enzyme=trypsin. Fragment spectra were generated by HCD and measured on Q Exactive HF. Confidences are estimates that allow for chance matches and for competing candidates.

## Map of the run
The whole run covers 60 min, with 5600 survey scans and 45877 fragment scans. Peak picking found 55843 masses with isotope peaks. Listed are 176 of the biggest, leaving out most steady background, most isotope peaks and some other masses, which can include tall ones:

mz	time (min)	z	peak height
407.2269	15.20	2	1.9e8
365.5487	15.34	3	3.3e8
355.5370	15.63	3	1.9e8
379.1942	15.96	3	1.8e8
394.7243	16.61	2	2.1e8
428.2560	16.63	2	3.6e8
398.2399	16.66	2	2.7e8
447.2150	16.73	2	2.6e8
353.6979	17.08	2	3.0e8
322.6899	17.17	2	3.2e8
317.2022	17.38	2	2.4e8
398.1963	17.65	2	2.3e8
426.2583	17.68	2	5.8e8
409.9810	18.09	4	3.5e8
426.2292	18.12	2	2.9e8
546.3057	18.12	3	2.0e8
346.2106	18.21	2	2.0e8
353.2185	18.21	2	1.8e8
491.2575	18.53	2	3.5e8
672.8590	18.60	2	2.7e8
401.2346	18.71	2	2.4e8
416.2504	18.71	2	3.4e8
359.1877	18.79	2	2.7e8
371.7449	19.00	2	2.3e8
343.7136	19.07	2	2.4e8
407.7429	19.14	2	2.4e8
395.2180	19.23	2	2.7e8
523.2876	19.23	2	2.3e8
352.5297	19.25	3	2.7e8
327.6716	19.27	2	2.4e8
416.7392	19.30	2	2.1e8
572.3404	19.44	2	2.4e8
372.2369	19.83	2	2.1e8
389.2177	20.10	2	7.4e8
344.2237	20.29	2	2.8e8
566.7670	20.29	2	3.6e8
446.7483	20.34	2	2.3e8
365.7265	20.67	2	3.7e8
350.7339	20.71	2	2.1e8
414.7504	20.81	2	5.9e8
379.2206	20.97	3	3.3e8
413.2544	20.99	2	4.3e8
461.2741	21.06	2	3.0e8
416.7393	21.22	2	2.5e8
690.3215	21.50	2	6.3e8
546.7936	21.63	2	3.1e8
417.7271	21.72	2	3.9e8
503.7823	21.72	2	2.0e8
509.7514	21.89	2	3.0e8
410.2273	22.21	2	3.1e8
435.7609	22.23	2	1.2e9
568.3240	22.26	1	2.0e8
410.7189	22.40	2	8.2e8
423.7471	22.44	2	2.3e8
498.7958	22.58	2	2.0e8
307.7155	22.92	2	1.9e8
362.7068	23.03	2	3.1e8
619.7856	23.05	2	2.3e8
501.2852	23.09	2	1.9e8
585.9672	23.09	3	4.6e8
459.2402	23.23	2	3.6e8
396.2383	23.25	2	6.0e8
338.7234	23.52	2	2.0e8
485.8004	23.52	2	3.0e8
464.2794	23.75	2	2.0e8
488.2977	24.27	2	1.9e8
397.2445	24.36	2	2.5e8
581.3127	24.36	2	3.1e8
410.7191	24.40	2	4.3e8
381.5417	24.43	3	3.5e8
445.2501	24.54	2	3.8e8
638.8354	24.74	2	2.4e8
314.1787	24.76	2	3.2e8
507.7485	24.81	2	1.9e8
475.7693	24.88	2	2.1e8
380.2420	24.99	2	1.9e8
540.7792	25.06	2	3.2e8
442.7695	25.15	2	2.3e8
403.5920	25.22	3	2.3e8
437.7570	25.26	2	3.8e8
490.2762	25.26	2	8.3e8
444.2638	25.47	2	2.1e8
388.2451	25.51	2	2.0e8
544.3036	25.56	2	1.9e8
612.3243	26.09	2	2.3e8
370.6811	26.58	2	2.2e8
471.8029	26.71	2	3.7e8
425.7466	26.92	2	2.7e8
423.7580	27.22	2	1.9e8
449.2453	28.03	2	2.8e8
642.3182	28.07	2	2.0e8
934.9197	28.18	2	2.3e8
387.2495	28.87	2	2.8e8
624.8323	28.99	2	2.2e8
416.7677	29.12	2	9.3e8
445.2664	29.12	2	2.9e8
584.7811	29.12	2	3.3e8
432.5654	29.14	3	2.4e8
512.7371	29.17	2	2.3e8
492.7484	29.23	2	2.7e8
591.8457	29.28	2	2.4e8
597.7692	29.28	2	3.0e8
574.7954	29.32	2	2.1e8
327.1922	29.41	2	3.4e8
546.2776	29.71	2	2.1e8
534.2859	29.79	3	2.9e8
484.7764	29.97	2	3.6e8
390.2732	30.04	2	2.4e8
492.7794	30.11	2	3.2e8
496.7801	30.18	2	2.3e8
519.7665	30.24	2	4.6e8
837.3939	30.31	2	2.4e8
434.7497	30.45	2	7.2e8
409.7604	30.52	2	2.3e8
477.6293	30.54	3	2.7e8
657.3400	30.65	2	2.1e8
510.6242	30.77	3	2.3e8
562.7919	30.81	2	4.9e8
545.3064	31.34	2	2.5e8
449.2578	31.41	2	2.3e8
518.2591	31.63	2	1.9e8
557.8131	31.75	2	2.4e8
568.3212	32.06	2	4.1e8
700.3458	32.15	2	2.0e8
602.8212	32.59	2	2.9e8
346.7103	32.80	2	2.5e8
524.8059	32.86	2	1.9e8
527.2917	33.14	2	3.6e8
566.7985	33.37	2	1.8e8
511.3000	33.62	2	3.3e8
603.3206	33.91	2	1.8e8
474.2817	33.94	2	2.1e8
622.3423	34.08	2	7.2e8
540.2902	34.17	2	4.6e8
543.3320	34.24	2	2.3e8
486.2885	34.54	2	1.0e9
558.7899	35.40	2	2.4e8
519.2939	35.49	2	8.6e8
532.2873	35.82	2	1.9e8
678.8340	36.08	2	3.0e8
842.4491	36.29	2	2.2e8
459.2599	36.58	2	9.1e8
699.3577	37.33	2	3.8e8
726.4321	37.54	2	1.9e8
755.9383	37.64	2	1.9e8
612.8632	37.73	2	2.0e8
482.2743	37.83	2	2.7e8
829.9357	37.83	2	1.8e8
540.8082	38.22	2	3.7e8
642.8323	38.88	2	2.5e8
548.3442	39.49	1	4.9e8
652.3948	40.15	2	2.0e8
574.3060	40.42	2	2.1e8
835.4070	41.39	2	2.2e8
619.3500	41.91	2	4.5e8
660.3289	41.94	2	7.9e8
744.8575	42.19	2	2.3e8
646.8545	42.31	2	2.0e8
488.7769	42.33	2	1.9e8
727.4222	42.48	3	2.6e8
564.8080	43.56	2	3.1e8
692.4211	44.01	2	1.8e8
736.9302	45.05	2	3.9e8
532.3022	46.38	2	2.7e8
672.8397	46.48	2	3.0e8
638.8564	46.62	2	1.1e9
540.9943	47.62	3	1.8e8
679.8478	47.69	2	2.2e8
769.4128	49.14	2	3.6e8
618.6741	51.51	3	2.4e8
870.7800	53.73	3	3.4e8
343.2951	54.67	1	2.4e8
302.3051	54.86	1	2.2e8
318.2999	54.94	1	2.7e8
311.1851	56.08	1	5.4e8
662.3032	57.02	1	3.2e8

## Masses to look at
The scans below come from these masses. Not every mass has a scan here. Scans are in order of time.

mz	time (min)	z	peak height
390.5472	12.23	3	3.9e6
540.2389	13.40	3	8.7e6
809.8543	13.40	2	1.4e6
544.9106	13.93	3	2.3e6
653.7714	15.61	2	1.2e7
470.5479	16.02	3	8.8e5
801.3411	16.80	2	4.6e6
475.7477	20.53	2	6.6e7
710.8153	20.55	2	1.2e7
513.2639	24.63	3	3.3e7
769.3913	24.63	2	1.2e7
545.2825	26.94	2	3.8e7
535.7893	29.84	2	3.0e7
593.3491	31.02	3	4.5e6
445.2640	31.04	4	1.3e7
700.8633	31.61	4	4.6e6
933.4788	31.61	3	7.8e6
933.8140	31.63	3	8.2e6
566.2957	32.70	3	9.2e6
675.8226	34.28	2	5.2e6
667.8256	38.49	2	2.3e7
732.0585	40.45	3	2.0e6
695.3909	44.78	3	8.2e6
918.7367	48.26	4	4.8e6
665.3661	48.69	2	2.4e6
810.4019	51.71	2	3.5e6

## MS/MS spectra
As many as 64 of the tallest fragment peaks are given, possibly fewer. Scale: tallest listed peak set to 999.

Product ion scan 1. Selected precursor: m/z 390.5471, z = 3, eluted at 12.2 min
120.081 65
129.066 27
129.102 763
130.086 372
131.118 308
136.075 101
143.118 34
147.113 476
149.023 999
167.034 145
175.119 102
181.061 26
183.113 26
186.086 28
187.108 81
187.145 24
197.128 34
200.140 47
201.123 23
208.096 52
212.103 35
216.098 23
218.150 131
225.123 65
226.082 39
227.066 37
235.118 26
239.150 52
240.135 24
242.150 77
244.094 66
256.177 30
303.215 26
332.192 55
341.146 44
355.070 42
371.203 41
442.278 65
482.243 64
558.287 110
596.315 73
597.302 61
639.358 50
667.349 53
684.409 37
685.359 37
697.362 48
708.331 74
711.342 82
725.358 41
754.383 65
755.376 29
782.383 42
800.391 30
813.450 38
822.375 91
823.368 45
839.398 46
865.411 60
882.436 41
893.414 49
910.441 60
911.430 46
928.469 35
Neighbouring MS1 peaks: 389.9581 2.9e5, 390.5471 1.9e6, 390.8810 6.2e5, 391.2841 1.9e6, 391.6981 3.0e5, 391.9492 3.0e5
Top hit: LQDVRPENAK
P(correct): 99%
Alternatives: nothing close
Annotated peaks: 129.102 y1-H2O | 147.113 y1 | 130.086 y1-NH3 | 218.150 y2 | 558.287 y5 | 242.150 b2 | 225.123 b2-NH3 | 332.192 y3 | 697.362 y6-NH3 | 200.140 y2-H2O | 341.146 int. PEN | 371.203 int. DVR | 813.450 y7 | 201.123 y2-NH3

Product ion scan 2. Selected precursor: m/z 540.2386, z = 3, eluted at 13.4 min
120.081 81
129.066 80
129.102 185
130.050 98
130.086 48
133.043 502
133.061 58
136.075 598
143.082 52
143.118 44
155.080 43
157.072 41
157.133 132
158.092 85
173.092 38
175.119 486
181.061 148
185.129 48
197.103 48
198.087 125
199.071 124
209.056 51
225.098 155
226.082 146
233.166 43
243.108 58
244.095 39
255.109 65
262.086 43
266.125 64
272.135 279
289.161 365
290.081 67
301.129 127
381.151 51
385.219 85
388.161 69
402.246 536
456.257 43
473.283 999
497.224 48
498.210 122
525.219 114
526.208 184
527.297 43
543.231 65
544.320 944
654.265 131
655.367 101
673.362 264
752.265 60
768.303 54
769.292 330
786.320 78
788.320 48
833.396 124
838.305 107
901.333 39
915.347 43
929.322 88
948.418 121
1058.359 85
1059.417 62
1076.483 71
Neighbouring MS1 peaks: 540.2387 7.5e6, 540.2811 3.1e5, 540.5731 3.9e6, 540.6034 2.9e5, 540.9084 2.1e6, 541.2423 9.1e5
Top hit: QNYHQDC[Carbamidomethyl]EAAINR
P(correct): 99%
Alternatives: nothing close
Annotated peaks: 473.283 y4 | 544.320 y5 | 136.075 Y immonium | 402.246 y3 | 133.043 C(cam) immonium | 175.119 y1 | 289.161 y2 | 769.292 b6-NH3 | 272.135 y2-NH3 | 673.362 y6 | 526.208 b4-NH3 | 225.098 b2-H2O | 226.082 b2-NH3 | 157.133 int. AI-CO | 654.265 b5-NH3 | 301.129 int. YH | 833.396 y7 | 948.418 y8 | 525.219 b4-H2O | 929.322 b7-NH3 | 158.092 y1-NH3 | 1058.359 b8-NH3 | 385.219 y3-NH3 | 786.320 b6 | 1076.483 y9 | 388.161 b3-H2O | 290.081 int. C[Carbamidomethyl]E | 543.231 b4 | 266.125 int. HQ | 243.108 b2 | 768.303 b6-H2O | 143.082 int. AA | 381.151 int. HQD | 185.129 int. AI | 456.257 y4-NH3 | 527.297 y5-NH3 | 262.086 int. C[Carbamidomethyl]E-CO

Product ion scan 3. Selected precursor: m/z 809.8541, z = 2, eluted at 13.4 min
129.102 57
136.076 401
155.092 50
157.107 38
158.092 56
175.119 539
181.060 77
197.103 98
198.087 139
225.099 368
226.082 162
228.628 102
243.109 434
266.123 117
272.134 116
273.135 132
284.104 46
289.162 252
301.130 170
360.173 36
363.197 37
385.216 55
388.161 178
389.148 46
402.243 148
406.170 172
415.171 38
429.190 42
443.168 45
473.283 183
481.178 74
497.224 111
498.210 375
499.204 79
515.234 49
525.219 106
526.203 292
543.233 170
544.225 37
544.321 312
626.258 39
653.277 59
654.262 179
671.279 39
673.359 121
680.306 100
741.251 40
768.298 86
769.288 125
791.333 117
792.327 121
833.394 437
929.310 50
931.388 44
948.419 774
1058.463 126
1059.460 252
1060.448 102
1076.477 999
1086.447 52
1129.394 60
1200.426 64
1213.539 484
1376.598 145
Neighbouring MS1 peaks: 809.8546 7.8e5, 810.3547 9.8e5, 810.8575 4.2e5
Same neutral mass as scan 2, at another charge and at about the same time. Recurring here: scan 2's y2, y3, y4, y5, y6, y7, y8 and y9.
Top hit: QNYHQDC[Carbamidomethyl]EAAINR
P(correct): 99%
Alternatives: nothing close
Annotated peaks: 1076.477 y9 | 948.419 y8 | 175.119 y1 | 1213.539 y10 | 833.394 y7 | 243.109 b2 | 136.076 Y immonium | 225.099 b2-H2O | 544.321 y5 | 526.203 b4-NH3 | 289.162 y2 | 1059.460 y9-NH3 | 473.283 y4 | 654.262 b5-NH3 | 388.161 b3-H2O | 406.170 b3 | 301.130 int. YH | 543.233 b4 | 226.082 b2-NH3 | 402.243 y3 | 1376.598 y11 | 273.135 int. YH-CO | 1058.463 y9-H2O | 769.288 b6-NH3 | 673.359 y6 | 266.123 int. HQ | 272.134 y2-NH3 | 525.219 b4-H2O | 768.298 b6-H2O | 1200.426 b10-NH3 | 1129.394 b9-NH3 | 653.277 b5-H2O | 158.092 y1-NH3 | 385.216 y3-NH3 | 929.310 b7-NH3 | 515.234 a4 | 389.148 b3-NH3 | 931.388 y8-NH3 | 429.190 int. YHQ | 671.279 b5 | 415.171 int. NYH | 157.107 y1-H2O

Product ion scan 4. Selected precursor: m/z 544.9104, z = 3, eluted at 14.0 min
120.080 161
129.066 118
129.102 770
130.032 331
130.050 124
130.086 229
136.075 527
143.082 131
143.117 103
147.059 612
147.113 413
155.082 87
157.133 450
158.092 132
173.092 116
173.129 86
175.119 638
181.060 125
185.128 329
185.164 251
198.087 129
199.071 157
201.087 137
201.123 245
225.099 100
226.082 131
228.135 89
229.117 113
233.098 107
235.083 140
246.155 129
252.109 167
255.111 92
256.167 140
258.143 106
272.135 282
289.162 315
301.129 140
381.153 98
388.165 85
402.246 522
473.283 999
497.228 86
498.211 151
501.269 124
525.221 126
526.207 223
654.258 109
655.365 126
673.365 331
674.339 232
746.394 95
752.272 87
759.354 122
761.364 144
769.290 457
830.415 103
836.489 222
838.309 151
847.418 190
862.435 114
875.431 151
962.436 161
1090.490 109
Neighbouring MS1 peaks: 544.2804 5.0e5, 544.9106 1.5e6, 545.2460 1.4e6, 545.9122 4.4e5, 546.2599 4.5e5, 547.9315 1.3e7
Relative to scan 2, this peptide measures about 14.02 Da heavier. The peaks in common include scan 2's y1, y2, y3, y4 and y6. Moved by the same mass: that scan's y8 to 962.436, y9 to 1090.490.
Top hit: QNYHQDC[Propionamide]EAAINR
P(correct): 75%
Alternatives: nothing close
Annotated peaks: 473.283 y4 | 175.119 y1 | 136.075 Y immonium | 402.246 y3 | 769.290 b6-NH3 | 157.133 int. AI-CO | 673.365 y6 | 185.128 int. AI | 289.162 y2 | 272.135 y2-NH3 | 526.207 b4-NH3 | 962.436 y8 | 301.129 int. YH | 256.167 int. AAI | 201.087 int. EA | 158.092 y1-NH3 | 143.082 int. AA | 226.082 b2-NH3 | 525.221 b4-H2O | 173.092 int. EA-CO | 1090.490 y9 | 654.258 b5-NH3 | 225.099 b2-H2O | 381.153 int. HQD | 228.135 int. IN | 388.165 b3-H2O

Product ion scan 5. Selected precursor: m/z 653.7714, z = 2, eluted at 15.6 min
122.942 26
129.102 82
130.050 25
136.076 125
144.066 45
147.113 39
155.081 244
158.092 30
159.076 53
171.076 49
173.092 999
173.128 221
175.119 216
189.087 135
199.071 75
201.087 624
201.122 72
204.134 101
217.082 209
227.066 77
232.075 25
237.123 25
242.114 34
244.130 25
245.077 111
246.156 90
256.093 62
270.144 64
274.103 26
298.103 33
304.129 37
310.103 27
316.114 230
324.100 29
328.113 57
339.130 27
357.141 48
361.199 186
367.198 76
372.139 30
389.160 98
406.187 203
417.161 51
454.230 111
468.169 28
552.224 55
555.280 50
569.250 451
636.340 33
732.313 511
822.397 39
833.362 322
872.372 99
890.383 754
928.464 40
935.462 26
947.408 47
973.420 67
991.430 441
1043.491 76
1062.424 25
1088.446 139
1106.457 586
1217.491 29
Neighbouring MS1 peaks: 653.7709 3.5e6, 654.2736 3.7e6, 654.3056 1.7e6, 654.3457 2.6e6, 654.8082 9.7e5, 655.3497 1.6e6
Top hit: AEDTGTYYC[Carbamidomethyl]AR
P(correct): 99%
Alternatives: nothing close
Annotated peaks: 173.092 a2 | 890.383 y7 | 201.087 b2 | 1106.457 y9 | 732.313 y5 | 569.250 y4 | 991.430 y8 | 833.362 y6 | 316.114 b3 | 175.119 y1 | 217.082 int. DT | 406.187 y3 | 1088.446 y9-H2O | 189.087 int. DT-CO | 136.076 Y immonium | 245.077 int. ED | 872.372 y7-H2O | 389.160 y3-NH3 | 246.156 y2 | 227.066 int. ED-H2O | 199.071 int. DT-H2O | 973.420 y8-H2O | 256.093 int. DTG-H2O | 552.224 y4-NH3 | 159.076 int. TG | 417.161 b4 | 298.103 b3-H2O | 158.092 y1-NH3 | 324.100 int. YC[Carbamidomethyl] | 1217.491 y10-H2O | 274.103 int. DTG | 232.075 int. C[Carbamidomethyl]A

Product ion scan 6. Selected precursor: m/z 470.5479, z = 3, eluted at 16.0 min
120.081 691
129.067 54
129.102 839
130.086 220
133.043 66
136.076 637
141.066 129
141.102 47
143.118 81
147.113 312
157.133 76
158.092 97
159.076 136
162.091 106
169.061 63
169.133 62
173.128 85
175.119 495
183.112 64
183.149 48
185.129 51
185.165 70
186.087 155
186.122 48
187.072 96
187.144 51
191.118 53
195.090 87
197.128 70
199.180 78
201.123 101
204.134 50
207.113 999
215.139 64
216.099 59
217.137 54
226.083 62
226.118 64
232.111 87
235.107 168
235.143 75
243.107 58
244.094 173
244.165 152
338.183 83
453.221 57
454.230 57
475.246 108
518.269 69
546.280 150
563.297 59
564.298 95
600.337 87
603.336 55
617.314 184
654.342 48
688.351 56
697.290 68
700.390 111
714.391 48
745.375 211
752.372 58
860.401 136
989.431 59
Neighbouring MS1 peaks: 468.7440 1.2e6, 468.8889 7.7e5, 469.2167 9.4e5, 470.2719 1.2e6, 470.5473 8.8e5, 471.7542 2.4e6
Top hit: SFANEDGAAAHYR as its M+1 isotope
P(correct): 99%
Alternatives: nothing close
Annotated peaks: 207.113 a2 | 120.081 F immonium | 136.076 Y immonium | 175.119 y1 | 745.375 y7 | 617.314 y5 | 244.094 int. NE | 235.107 b2 | 186.087 int. AN | 546.280 y4 | 860.401 y8 | 475.246 y3 | 158.092 y1-NH3 | 338.183 y2 | 226.083 int. NE-H2O | 989.431 y9 | 216.099 int. NE-CO | 688.351 y6 | 129.067 int. GA

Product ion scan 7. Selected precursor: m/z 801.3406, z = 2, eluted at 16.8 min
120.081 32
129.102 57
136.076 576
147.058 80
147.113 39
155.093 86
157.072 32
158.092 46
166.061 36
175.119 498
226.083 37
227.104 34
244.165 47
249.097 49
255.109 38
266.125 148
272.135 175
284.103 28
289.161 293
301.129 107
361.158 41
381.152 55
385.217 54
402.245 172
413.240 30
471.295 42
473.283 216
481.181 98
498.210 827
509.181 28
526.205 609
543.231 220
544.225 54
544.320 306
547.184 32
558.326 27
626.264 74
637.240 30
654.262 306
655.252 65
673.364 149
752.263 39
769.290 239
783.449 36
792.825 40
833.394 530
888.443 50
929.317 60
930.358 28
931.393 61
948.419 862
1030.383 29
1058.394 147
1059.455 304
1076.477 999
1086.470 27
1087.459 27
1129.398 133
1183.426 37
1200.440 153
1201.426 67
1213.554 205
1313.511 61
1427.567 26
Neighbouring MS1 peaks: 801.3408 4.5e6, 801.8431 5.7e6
Relative to scan 3, the neutral mass is about 17.03 Da lighter. The peaks in common include that scan's y2, y3, y4, y5, y6, y7, y8 and y9. Moved by the same mass: that scan's b2 to 226.083, b4 to 526.205, b5 to 654.262.
Top hit: [Gln->pyro-Glu]-QNYHQDC[Carbamidomethyl]EAAINR
P(correct): 99%
Alternatives: nothing close
Annotated peaks: 1076.477 y9 | 948.419 y8 | 498.210 a4 | 526.205 b4 | 136.076 Y immonium | 833.394 y7 | 175.119 y1 | 544.320 y5 | 654.262 b5 | 1059.455 y9-NH3 | 289.161 y2 | 769.290 b6 | 543.231 int. NYHQ | 473.283 y4 | 272.135 y2-NH3 | 402.245 y3 | 1200.440 b10 | 673.364 y6 | 266.125 int. HQ | 1129.398 b9 | 301.129 int. YH | 626.264 a5 | 1313.511 b11 | 931.393 y8-NH3 | 929.317 b7 | 381.152 int. HQD | 385.217 y3-NH3 | 158.092 y1-NH3 | 792.825 parent-NH3++ | 752.263 b6-NH3 | 226.083 b2 | 637.240 b5-NH3 | 509.181 b4-NH3 | 1427.567 b12

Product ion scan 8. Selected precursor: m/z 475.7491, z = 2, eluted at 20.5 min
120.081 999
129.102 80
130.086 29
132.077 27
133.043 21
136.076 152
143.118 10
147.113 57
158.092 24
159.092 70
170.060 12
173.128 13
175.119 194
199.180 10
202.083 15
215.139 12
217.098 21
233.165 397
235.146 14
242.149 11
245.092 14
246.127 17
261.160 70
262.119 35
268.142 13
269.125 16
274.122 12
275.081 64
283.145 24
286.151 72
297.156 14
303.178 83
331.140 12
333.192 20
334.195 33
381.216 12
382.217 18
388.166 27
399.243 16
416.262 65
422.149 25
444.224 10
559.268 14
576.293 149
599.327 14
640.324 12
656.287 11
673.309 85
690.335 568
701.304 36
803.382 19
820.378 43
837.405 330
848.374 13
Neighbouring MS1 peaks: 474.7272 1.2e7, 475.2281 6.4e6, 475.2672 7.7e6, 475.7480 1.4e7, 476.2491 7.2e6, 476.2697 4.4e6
Top hit: IFNC[Carbamidomethyl]IQR
P(correct): 99%
Alternatives: nothing close
Annotated peaks: 120.081 F immonium | 690.335 y5 | 233.165 a2 | 837.405 y6 | 175.119 y1 | 576.293 y4 | 673.309 y5-NH3 | 303.178 y2 | 286.151 y2-NH3 | 261.160 b2 | 416.262 y3 | 275.081 int. NC[Carbamidomethyl] | 820.378 y6-NH3 | 262.119 int. FN | 388.166 int. NC[Carbamidomethyl]I | 422.149 int. FNC[Carbamidomethyl] | 158.092 y1-NH3 | 133.043 C(cam) immonium | 246.127 int. C[Carbamidomethyl]I-CO | 559.268 y4-NH3 | 274.122 int. C[Carbamidomethyl]I | 242.149 int. IQ

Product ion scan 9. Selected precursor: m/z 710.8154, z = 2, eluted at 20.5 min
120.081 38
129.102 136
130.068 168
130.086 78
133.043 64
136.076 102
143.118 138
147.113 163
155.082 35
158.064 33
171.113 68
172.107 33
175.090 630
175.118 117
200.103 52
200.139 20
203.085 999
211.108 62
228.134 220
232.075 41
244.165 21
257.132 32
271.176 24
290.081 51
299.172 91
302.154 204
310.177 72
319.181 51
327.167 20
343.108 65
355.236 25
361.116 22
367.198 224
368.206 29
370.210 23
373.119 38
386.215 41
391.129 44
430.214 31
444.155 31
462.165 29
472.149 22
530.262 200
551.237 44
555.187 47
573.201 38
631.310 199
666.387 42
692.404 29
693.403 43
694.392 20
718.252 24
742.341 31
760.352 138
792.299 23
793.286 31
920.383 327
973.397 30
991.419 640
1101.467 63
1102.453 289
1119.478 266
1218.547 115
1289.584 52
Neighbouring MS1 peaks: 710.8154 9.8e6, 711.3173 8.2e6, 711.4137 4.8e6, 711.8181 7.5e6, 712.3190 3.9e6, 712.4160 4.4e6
Top hit: MAVQAC[Carbamidomethyl]ETYGYK
P(correct): 99%
Alternatives: nothing close
Annotated peaks: 203.085 b2 | 991.419 y8 | 175.090 a2 | 920.383 y7 | 1102.453 y9-NH3 | 1119.478 y9 | 367.198 y3 | 228.134 int. VQ | 302.154 b3 | 530.262 y4 | 631.310 y5 | 147.113 y1 | 760.352 y6 | 143.118 int. AV-CO | 129.102 y1-H2O | 1218.547 y10 | 136.076 Y immonium | 299.172 int. AVQ | 130.086 y1-NH3 | 310.177 y2 | 171.113 int. AV | 343.108 int. AC[Carbamidomethyl]E-H2O | 133.043 C(cam) immonium | 1101.467 y9-H2O | 1289.584 y11 | 200.103 int. QA | 290.081 int. C[Carbamidomethyl]E | 391.129 int. C[Carbamidomethyl]ET | 551.237 y9-H2O++ | 232.075 int. AC[Carbamidomethyl] | 373.119 int. C[Carbamidomethyl]ET-H2O | 172.107 int. QA-CO | 742.341 y6-H2O | 430.214 b4 | 462.165 int. AC[Carbamidomethyl]ET | 370.210 int. AVQA | 361.116 int. AC[Carbamidomethyl]E | 200.139 int. VQ-CO

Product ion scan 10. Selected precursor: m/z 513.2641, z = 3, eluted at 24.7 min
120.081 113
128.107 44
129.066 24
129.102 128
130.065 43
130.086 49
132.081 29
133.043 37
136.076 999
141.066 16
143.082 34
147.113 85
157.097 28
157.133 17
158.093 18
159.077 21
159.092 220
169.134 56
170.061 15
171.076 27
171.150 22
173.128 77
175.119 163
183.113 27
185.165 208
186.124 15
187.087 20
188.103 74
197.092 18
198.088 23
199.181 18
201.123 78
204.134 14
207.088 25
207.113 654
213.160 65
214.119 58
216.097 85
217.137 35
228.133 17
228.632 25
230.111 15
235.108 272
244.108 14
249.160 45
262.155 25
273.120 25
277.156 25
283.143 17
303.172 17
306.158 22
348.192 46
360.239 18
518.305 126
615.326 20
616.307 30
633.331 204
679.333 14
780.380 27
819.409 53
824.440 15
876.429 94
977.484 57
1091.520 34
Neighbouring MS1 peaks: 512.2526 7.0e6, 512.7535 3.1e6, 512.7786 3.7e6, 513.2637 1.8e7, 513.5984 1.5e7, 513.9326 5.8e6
Top hit: AYLVNTGWN[Deamidated]GTGKR
P(correct): 99%
Alternatives: nothing close
Annotated peaks: 136.076 Y immonium | 207.113 a2 | 235.108 b2 | 159.092 W immonium | 185.165 int. LV-CO | 633.331 y6 | 175.119 y1 | 518.305 y5 | 876.429 y8 | 216.097 int. NT | 188.103 int. NT-CO | 213.160 int. LV | 214.119 int. VN | 977.484 y9 | 819.409 y7 | 348.192 b3 | 249.160 int. YL-CO | 1091.520 y10 | 616.307 y6-NH3 | 277.156 int. YL | 273.120 int. NTG | 198.088 int. NT-H2O | 159.077 int. TG | 615.326 y6-H2O | 360.239 y3 | 158.093 y1-NH3 | 141.066 int. TG-H2O | 186.124 int. GK | 244.108 int. GW

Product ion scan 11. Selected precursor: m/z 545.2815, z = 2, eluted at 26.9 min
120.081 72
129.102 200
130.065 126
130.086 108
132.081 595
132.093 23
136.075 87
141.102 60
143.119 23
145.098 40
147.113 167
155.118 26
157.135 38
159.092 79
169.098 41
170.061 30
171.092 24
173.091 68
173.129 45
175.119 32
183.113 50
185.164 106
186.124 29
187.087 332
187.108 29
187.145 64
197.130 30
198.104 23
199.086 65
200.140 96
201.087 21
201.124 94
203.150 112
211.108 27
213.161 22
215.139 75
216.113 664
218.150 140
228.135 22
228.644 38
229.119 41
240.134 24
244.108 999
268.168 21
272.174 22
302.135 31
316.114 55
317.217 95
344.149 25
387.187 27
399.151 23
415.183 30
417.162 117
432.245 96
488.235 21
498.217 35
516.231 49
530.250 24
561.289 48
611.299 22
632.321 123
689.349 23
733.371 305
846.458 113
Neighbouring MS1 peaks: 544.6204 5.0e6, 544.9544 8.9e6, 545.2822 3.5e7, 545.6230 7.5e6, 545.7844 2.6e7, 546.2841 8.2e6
Top hit: GWITAEDVAK
P(correct): 99%
Alternatives: nothing close
Annotated peaks: 244.108 b2 | 216.113 a2 | 733.371 y7 | 129.102 y1-H2O | 147.113 y1 | 218.150 y2 | 632.321 y6 | 417.162 int. TAED | 846.458 y8 | 130.086 y1-NH3 | 432.245 y4 | 200.140 y2-H2O | 317.217 y3 | 201.124 y2-NH3 | 159.092 W immonium | 215.139 int. IT | 173.091 int. TA | 187.145 int. IT-CO | 316.114 int. AED | 561.289 y5 | 145.098 int. TA-CO | 302.135 int. TAE | 197.130 int. IT-H2O | 415.183 int. AEDV | 201.087 int. AE

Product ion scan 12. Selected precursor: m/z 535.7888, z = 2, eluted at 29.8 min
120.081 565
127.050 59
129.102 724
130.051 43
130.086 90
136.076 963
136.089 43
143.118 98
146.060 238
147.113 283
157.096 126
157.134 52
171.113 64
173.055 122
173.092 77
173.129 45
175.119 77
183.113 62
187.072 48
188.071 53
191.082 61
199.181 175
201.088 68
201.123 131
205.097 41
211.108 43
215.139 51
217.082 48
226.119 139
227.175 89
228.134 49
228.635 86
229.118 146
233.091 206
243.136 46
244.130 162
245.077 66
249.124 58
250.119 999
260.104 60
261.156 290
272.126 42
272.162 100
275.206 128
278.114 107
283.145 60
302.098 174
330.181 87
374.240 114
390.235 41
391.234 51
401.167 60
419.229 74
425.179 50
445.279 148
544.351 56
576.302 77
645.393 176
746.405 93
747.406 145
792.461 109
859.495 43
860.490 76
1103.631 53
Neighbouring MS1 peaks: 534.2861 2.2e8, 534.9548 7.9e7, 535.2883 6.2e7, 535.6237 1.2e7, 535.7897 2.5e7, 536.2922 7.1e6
Top hit: NYFTVALNK as its M+1 isotope
P(correct): 99%
Alternatives: nothing close
Annotated peaks: 250.119 a2 | 136.076 Y immonium | 129.102 y1-H2O | 120.081 F immonium | 261.156 y2 | 147.113 y1 | 645.393 y6 | 244.130 y2-NH3 | 445.279 y4 | 201.123 int. TV | 374.240 y3 | 792.461 y7 | 278.114 b2 | 272.162 int. TVA | 143.118 int. VA-CO | 130.086 y1-NH3 | 419.229 int. FTVA | 171.113 int. VA | 183.113 int. TV-H2O | 260.104 b2-H2O | 249.124 int. FT | 544.351 y5 | 425.179 b3 | 228.134 int. LN | 173.129 int. TV-CO

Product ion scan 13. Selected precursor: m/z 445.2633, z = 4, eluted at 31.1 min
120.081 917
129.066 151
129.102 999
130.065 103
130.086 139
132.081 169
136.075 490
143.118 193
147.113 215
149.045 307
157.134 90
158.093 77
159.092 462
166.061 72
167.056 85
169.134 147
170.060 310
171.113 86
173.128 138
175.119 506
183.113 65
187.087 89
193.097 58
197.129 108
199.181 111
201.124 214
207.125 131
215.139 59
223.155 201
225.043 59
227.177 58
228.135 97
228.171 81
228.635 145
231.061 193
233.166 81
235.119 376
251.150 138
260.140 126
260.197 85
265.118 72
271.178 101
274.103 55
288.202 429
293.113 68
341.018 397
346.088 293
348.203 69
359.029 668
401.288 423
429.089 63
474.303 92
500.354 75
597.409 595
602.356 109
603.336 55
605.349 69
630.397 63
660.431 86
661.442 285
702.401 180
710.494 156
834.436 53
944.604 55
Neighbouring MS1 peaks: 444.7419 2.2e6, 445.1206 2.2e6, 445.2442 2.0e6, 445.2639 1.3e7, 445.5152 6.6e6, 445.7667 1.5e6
Top hit: VKYESLNPHIPVILR
P(correct): 99%
Alternatives: nothing close
Annotated peaks: 597.409 y5 | 175.119 y1 | 136.075 Y immonium | 288.202 y2 | 401.288 y3 | 710.494 y6 | 271.178 y2-NH3 | 228.171 b2 | 158.093 y1-NH3 | 500.354 y4 | 348.203 int. PHI | 944.604 y8 | 834.436 b7

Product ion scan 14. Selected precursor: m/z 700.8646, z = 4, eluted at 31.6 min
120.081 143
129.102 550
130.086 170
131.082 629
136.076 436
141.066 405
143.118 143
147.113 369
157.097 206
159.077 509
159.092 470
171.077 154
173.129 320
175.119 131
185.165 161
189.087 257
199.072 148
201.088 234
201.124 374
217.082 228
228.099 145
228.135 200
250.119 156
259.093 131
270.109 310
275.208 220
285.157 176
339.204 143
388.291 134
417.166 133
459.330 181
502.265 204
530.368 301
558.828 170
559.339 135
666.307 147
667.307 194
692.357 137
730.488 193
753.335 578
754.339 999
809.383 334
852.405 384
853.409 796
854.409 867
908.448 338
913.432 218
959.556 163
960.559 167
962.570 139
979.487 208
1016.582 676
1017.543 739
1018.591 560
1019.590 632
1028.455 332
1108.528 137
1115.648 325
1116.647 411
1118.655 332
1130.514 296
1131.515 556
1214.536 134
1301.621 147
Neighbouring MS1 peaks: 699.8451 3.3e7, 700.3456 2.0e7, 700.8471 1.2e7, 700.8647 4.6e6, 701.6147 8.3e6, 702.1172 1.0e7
Top hit: GTEEIAHAVAESEGTSIVGGGDSIAALKK as its M+3 isotope
P(correct): 99%
Alternatives: nothing close
Annotated peaks: 1016.582 y11 | 131.082 a2 | 129.102 y1-H2O | 159.077 b2 | 1116.647 y12 isotope | 141.066 b2-H2O | 147.113 y1 | 908.448 b9 | 809.383 b8 | 1115.648 y12 | 270.109 b3-H2O | 530.368 y5 | 275.208 y2 | 979.487 b10 | 730.488 y7 | 459.330 y4 | 130.086 y1-NH3 | 960.559 y10 isotope | 959.556 y10 | 1108.528 b11 | 388.291 y3 | 417.166 b4

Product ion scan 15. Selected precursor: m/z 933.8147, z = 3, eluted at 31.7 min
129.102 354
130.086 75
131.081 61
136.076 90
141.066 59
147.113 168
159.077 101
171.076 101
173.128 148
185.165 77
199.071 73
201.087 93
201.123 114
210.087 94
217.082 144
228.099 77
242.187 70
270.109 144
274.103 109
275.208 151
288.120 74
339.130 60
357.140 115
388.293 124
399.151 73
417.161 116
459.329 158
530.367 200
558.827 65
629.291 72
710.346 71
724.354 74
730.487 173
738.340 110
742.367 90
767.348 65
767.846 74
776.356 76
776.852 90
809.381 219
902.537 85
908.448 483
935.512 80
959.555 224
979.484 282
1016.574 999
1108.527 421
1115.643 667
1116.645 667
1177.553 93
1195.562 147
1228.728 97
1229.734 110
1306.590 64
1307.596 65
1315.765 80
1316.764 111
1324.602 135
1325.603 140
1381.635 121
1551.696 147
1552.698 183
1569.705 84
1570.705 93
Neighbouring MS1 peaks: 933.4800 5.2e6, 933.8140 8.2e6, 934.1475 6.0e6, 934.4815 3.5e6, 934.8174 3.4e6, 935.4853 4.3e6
Top hit: GTEEIAHAVAESEGTSIVGGGDSIAALKK as its M+2 isotope
P(correct): 99%
Alternatives: nothing close
Annotated peaks: 1016.574 y11 | 1116.645 y12 isotope | 1115.643 y12 | 908.448 b9 | 1108.527 b11 | 129.102 y1-H2O | 979.484 b10 | 959.555 y10 | 809.381 b8 | 530.367 y5 | 1552.698 b16-H2O isotope | 730.487 y7 | 147.113 y1 | 459.329 y4 | 275.208 y2 | 173.128 int. SI-CO | 1551.696 b16-H2O | 1195.562 b12 | 217.082 int. ES | 270.109 b3-H2O | 1325.603 b13 isotope | 1324.602 b13 | 388.293 y3 | 1381.635 b14 | 417.161 b4 | 201.123 int. SI | 1316.764 y14 isotope | 1229.734 y13 isotope | 738.340 b7 | 274.103 int. SEG | 159.077 b2 | 1228.728 y13 | 1570.705 b16 isotope | 1177.553 b12-H2O | 201.087 int. AE | 776.852 b16-H2O++ isotope | 902.537 y9 | 1569.705 b16 | 1315.765 y14 | 776.356 b16-H2O++ | 130.086 y1-NH3 | 288.120 b3 | 399.151 b4-H2O | 199.071 int. ES-H2O | 710.346 a7 | 242.187 int. LK | 1307.596 b13-H2O isotope | 1306.590 b13-H2O | 131.081 a2 | 141.066 b2-H2O

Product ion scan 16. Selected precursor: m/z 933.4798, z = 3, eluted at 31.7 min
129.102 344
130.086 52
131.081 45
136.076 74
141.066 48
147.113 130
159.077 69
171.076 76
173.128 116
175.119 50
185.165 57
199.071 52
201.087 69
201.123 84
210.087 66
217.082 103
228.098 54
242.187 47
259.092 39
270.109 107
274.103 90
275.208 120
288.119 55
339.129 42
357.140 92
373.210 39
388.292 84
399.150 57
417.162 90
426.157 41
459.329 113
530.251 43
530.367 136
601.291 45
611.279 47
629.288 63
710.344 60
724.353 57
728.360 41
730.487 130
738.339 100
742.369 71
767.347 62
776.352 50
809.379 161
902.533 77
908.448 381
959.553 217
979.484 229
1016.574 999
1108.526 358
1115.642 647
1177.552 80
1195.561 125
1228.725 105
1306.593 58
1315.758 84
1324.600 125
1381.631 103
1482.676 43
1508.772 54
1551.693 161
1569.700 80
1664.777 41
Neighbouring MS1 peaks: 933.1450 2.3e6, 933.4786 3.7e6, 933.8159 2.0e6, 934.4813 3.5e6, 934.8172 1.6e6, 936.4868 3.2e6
Top hit: GTEEIAHAVAESEGTSIVGGGDSIAALKK as its M+1 isotope
P(correct): 99%
Alternatives: nothing close
Annotated peaks: 1016.574 y11 | 1115.642 y12 | 908.448 b9 | 1108.526 b11 | 129.102 y1-H2O | 979.484 b10 | 959.553 y10 | 1551.693 b16-H2O | 809.379 b8 | 530.367 y5 | 147.113 y1 | 730.487 y7 | 1195.561 b12 | 1324.600 b13 | 275.208 y2 | 173.128 int. SI-CO | 459.329 y4 | 270.109 b3-H2O | 1228.725 y13 | 217.082 int. ES | 1381.631 b14 | 738.339 b7 | 274.103 int. SEG | 417.162 b4 | 1315.758 y14 | 388.292 y3 | 201.123 int. SI | 1569.700 b16 | 1177.552 b12-H2O | 902.533 y9 | 159.077 b2 | 201.087 int. AE | 710.344 a7 | 1306.593 b13-H2O | 399.150 b4-H2O | 288.119 b3 | 199.071 int. ES-H2O | 130.086 y1-NH3 | 776.352 b16-H2O++ | 141.066 b2-H2O | 242.187 int. LK | 131.081 a2 | 1482.676 b15 | 530.251 b5 | 1664.777 b17-H2O | 259.092 int. EE

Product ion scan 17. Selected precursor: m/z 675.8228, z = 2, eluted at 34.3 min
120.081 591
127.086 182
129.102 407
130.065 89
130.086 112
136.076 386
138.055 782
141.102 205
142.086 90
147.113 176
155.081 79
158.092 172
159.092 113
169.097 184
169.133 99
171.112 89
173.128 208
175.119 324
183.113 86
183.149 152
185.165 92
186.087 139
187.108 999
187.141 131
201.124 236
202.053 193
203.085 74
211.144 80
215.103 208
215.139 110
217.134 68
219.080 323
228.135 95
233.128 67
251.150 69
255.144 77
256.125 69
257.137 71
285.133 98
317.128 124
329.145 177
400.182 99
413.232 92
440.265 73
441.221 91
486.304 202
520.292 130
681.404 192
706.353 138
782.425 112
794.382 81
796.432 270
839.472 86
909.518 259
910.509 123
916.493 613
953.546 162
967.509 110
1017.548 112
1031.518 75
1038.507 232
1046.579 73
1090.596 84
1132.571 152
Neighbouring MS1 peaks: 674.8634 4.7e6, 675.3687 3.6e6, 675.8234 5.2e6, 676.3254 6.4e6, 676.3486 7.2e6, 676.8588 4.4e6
Top hit: AM[Oxidation]TDPIADMLTR
P(correct): 99%
Alternatives: nothing close
Annotated peaks: 916.493 y8 | 175.119 y1 | 219.080 b2 | 158.092 y1-NH3 | 1132.571 y10 | 706.353 y6 | 520.292 y4 | 155.081 b2-CH4SO | 1031.518 y9

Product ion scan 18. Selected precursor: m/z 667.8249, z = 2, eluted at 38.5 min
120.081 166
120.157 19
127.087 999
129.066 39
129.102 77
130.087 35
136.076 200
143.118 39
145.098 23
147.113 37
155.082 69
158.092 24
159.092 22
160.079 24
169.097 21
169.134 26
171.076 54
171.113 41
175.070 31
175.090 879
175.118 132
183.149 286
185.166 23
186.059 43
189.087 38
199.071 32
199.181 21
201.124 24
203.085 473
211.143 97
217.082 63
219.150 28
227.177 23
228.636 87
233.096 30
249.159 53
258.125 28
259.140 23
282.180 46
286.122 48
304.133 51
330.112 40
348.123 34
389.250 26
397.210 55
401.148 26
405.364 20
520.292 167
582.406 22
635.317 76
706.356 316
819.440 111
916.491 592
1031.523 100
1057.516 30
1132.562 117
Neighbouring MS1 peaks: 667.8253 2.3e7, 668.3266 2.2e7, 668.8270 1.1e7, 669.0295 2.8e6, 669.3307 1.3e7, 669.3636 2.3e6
Compared with scan 17, this peptide measures about 16.00 Da lighter. The peaks in common include that scan's y1, y4, y6, y8, y9 and y10. Shifted by that mass: scan 17's b2 to 203.085.
Top hit: AMTDPIADMLTR
P(correct): 99%
Alternatives: nothing close
Annotated peaks: 175.090 a2 | 916.491 y8 | 203.085 b2 | 706.356 y6 | 183.149 int. PI-CO | 520.292 y4 | 175.118 y1 | 1132.562 y10 | 819.440 y7 | 1031.523 y9 | 211.143 int. PI | 635.317 y5 | 217.082 int. TD | 397.210 int. DPIA | 304.133 b3 | 286.122 b3-H2O | 282.180 int. PIA | 330.112 int. MTD-H2O | 189.087 int. TD-CO | 348.123 int. MTD | 199.071 int. TD-H2O | 233.096 int. MT | 401.148 b4-H2O | 389.250 y3 | 158.092 y1-NH3 | 259.140 y2-NH3

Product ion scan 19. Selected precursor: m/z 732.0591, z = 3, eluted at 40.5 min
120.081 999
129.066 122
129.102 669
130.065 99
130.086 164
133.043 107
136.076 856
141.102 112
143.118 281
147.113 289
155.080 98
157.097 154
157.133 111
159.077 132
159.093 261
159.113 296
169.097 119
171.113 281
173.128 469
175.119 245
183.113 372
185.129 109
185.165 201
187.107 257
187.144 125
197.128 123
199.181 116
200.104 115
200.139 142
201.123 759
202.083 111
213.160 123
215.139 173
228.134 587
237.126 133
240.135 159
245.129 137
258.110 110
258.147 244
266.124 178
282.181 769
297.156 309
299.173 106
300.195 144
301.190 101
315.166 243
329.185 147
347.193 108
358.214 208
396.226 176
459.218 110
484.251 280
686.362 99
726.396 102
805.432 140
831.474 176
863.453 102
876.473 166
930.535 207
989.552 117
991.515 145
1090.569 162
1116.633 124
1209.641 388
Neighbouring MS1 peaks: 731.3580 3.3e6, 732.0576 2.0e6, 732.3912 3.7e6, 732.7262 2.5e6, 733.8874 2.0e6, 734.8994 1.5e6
Top hit: ISVAGVASSNVGYLAHAIHQVT
P(correct): 90%
Alternatives: nothing close
Annotated peaks: 136.076 Y immonium | 282.181 b3-H2O | 201.123 b2 | 228.134 int. VAG | 173.128 a2 | 1209.641 y11 | 183.113 b2-H2O | 484.251 y4 | 258.147 int. SVA | 315.166 int. SVAG | 876.473 y8 | 240.135 int. SVA-H2O | 329.185 y3-H2O | 300.195 b3 | 805.432 y7 | 989.552 y9 | 347.193 y3 | 299.173 y5++

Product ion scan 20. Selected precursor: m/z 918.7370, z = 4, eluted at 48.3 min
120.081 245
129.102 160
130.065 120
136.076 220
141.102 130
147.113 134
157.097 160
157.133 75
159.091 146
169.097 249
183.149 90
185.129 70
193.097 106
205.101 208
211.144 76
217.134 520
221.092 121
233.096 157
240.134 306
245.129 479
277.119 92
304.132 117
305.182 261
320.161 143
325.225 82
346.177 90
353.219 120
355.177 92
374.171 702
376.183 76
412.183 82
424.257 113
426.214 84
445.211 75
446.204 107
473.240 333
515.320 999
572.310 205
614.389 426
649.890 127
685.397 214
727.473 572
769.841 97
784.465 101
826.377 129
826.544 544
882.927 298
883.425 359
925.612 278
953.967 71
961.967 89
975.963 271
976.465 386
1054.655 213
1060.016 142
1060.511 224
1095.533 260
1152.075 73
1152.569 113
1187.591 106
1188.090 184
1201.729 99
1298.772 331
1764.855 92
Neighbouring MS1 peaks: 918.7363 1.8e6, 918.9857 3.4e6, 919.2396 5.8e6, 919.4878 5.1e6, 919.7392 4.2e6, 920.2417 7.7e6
Top hit: TMAAAIEQFHDEHGIIWPAAIAPFEVVIVPISAK
P(correct): 99%
Alternatives: nothing close
Annotated peaks: 515.320 y5 | 374.171 int. PFE | 727.473 y7 | 826.544 y8 | 217.134 int. PF-CO | 245.129 int. PF | 614.389 y6 | 976.465 b17++ isotope | 883.425 b16++ isotope | 473.240 int. PFEV | 1298.772 y12 | 240.134 int. PAA | 882.927 b16++ | 925.612 y9 | 975.963 b17++ | 305.182 y3 | 1095.533 b20++ | 169.097 int. PA | 120.081 F immonium | 1060.511 b19++ isotope | 685.397 int. PFEVVI | 1054.655 y10 | 205.101 a2 | 572.310 int. PFEVV | 1188.090 b22++ isotope | 129.102 y1-H2O | 233.096 b2 | 159.091 W immonium | 1060.016 b19++ | 147.113 y1 | 141.102 int. PA-CO | 826.377 b15++ | 649.890 y12++ | 353.219 int. PAAI | 304.132 b3 | 1152.569 b21++ isotope | 424.257 int. PAAIA | 446.204 b5 | 1187.591 b22++ | 1201.729 y11 | 769.841 b14++ | 277.119 int. FE | 1764.855 b16 | 355.177 int. WPA | 183.149 int. PI-CO | 426.214 int. WPAA | 211.144 int. PI | 445.211 int. APFE | 157.133 int. AI-CO | 1152.075 b21++ | 185.129 int. AI

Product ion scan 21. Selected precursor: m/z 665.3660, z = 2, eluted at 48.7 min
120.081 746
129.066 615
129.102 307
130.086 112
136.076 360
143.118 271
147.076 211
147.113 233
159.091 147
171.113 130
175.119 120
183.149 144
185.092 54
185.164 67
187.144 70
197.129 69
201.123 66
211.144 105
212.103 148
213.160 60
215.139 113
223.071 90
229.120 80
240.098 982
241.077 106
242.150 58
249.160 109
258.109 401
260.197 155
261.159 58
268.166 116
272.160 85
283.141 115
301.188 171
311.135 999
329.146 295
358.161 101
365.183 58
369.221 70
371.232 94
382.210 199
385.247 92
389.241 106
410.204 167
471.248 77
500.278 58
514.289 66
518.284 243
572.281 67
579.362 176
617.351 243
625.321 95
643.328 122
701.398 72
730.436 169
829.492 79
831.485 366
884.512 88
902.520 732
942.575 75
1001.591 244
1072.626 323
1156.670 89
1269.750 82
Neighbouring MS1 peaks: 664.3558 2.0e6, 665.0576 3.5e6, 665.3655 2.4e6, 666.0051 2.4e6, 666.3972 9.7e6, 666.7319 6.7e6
Top hit: EQAVATLVEEIK
P(correct): 99%
Alternatives: nothing close
Annotated peaks: 311.135 b3-H2O | 240.098 b2-H2O | 902.520 y8 | 258.109 b2 | 831.485 y7 | 1072.626 y10 | 129.102 y1-H2O | 329.146 b3 | 143.118 int. AV-CO | 1001.591 y9 | 518.284 y4 | 617.351 y5 | 147.113 y1 | 730.436 y6 | 410.204 b4-H2O | 260.197 y2 | 171.113 int. AV | 215.139 int. TL | 130.086 y1-NH3 | 389.241 y3 | 358.161 int. VEE | 371.232 y3-H2O | 385.247 int. VATL | 884.512 y8-H2O | 272.160 int. VAT | 229.120 int. VE | 471.248 int. LVEE | 187.144 int. TL-CO | 197.129 int. TL-H2O | 185.164 int. LV-CO | 201.123 int. VE-CO | 213.160 int. LV | 500.278 y4-H2O | 242.150 int. AVA

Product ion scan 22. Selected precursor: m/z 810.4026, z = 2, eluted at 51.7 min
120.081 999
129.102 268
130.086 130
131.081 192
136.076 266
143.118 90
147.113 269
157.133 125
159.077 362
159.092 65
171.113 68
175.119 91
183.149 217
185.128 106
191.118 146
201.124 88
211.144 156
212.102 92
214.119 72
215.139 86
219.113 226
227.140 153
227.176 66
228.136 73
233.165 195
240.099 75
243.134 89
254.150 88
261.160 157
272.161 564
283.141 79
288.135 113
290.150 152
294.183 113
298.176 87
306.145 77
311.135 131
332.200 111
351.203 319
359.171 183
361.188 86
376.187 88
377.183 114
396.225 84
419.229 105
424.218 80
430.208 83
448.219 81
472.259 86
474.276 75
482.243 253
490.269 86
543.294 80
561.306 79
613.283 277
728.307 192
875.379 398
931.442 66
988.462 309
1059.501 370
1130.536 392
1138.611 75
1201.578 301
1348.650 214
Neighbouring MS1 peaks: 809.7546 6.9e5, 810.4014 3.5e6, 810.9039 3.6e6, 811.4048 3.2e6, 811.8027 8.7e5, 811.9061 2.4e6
Top hit: SAIFAAALFDMMGFK
P(correct): 99%
Alternatives: nothing close
Annotated peaks: 120.081 F immonium | 272.161 b3 | 875.379 y7 | 1130.536 y10 | 1059.501 y9 | 159.077 b2 | 351.203 y3 | 988.462 y8 | 1201.578 y11 | 613.283 y5 | 147.113 y1 | 129.102 y1-H2O | 482.243 y4 | 219.113 int. FA | 1348.650 y12 | 233.165 int. IF-CO | 728.307 y6 | 131.081 a2 | 261.160 int. IF | 290.150 int. FAA | 191.118 int. FA-CO | 130.086 y1-NH3 | 157.133 int. AI-CO | 294.183 y2 | 332.200 int. AIF | 185.128 int. AI | 419.229 b4 | 254.150 b3-H2O | 376.187 int. LFD | 361.188 int. FAAA | 490.269 b5 | 472.259 b5-H2O | 543.294 b6-H2O | 561.306 b6 | 214.119 int. AAA

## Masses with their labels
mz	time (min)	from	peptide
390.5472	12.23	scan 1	LQDVRPENAK
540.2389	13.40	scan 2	QNYHQDC[Carbamidomethyl]EAAINR
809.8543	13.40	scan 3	QNYHQDC[Carbamidomethyl]EAAINR
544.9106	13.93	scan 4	QNYHQDC[Propionamide]EAAINR (uncertain)
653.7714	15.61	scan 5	AEDTGTYYC[Carbamidomethyl]AR
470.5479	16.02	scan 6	SFANEDGAAAHYR as its M+1 isotope
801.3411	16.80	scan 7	[Gln->pyro-Glu]-QNYHQDC[Carbamidomethyl]EAAINR
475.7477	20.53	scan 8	IFNC[Carbamidomethyl]IQR
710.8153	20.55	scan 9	MAVQAC[Carbamidomethyl]ETYGYK
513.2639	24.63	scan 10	AYLVNTGWN[Deamidated]GTGKR
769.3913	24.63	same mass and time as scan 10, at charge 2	AYLVNTGWN[Deamidated]GTGKR
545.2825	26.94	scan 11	GWITAEDVAK
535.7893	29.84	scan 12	NYFTVALNK as its M+1 isotope
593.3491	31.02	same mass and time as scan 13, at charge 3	VKYESLNPHIPVILR
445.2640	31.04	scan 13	VKYESLNPHIPVILR
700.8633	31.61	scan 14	GTEEIAHAVAESEGTSIVGGGDSIAALKK as its M+3 isotope
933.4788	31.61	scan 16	GTEEIAHAVAESEGTSIVGGGDSIAALKK as its M+1 isotope
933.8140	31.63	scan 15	GTEEIAHAVAESEGTSIVGGGDSIAALKK as its M+2 isotope
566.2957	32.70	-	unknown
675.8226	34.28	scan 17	AM[Oxidation]TDPIADMLTR
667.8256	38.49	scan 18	AMTDPIADMLTR
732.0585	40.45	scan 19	ISVAGVASSNVGYLAHAIHQVT
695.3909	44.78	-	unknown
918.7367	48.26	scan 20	TMAAAIEQFHDEHGIIWPAAIAPFEVVIVPISAK
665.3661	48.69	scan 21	EQAVATLVEEIK
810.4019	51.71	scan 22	SAIFAAALFDMMGFK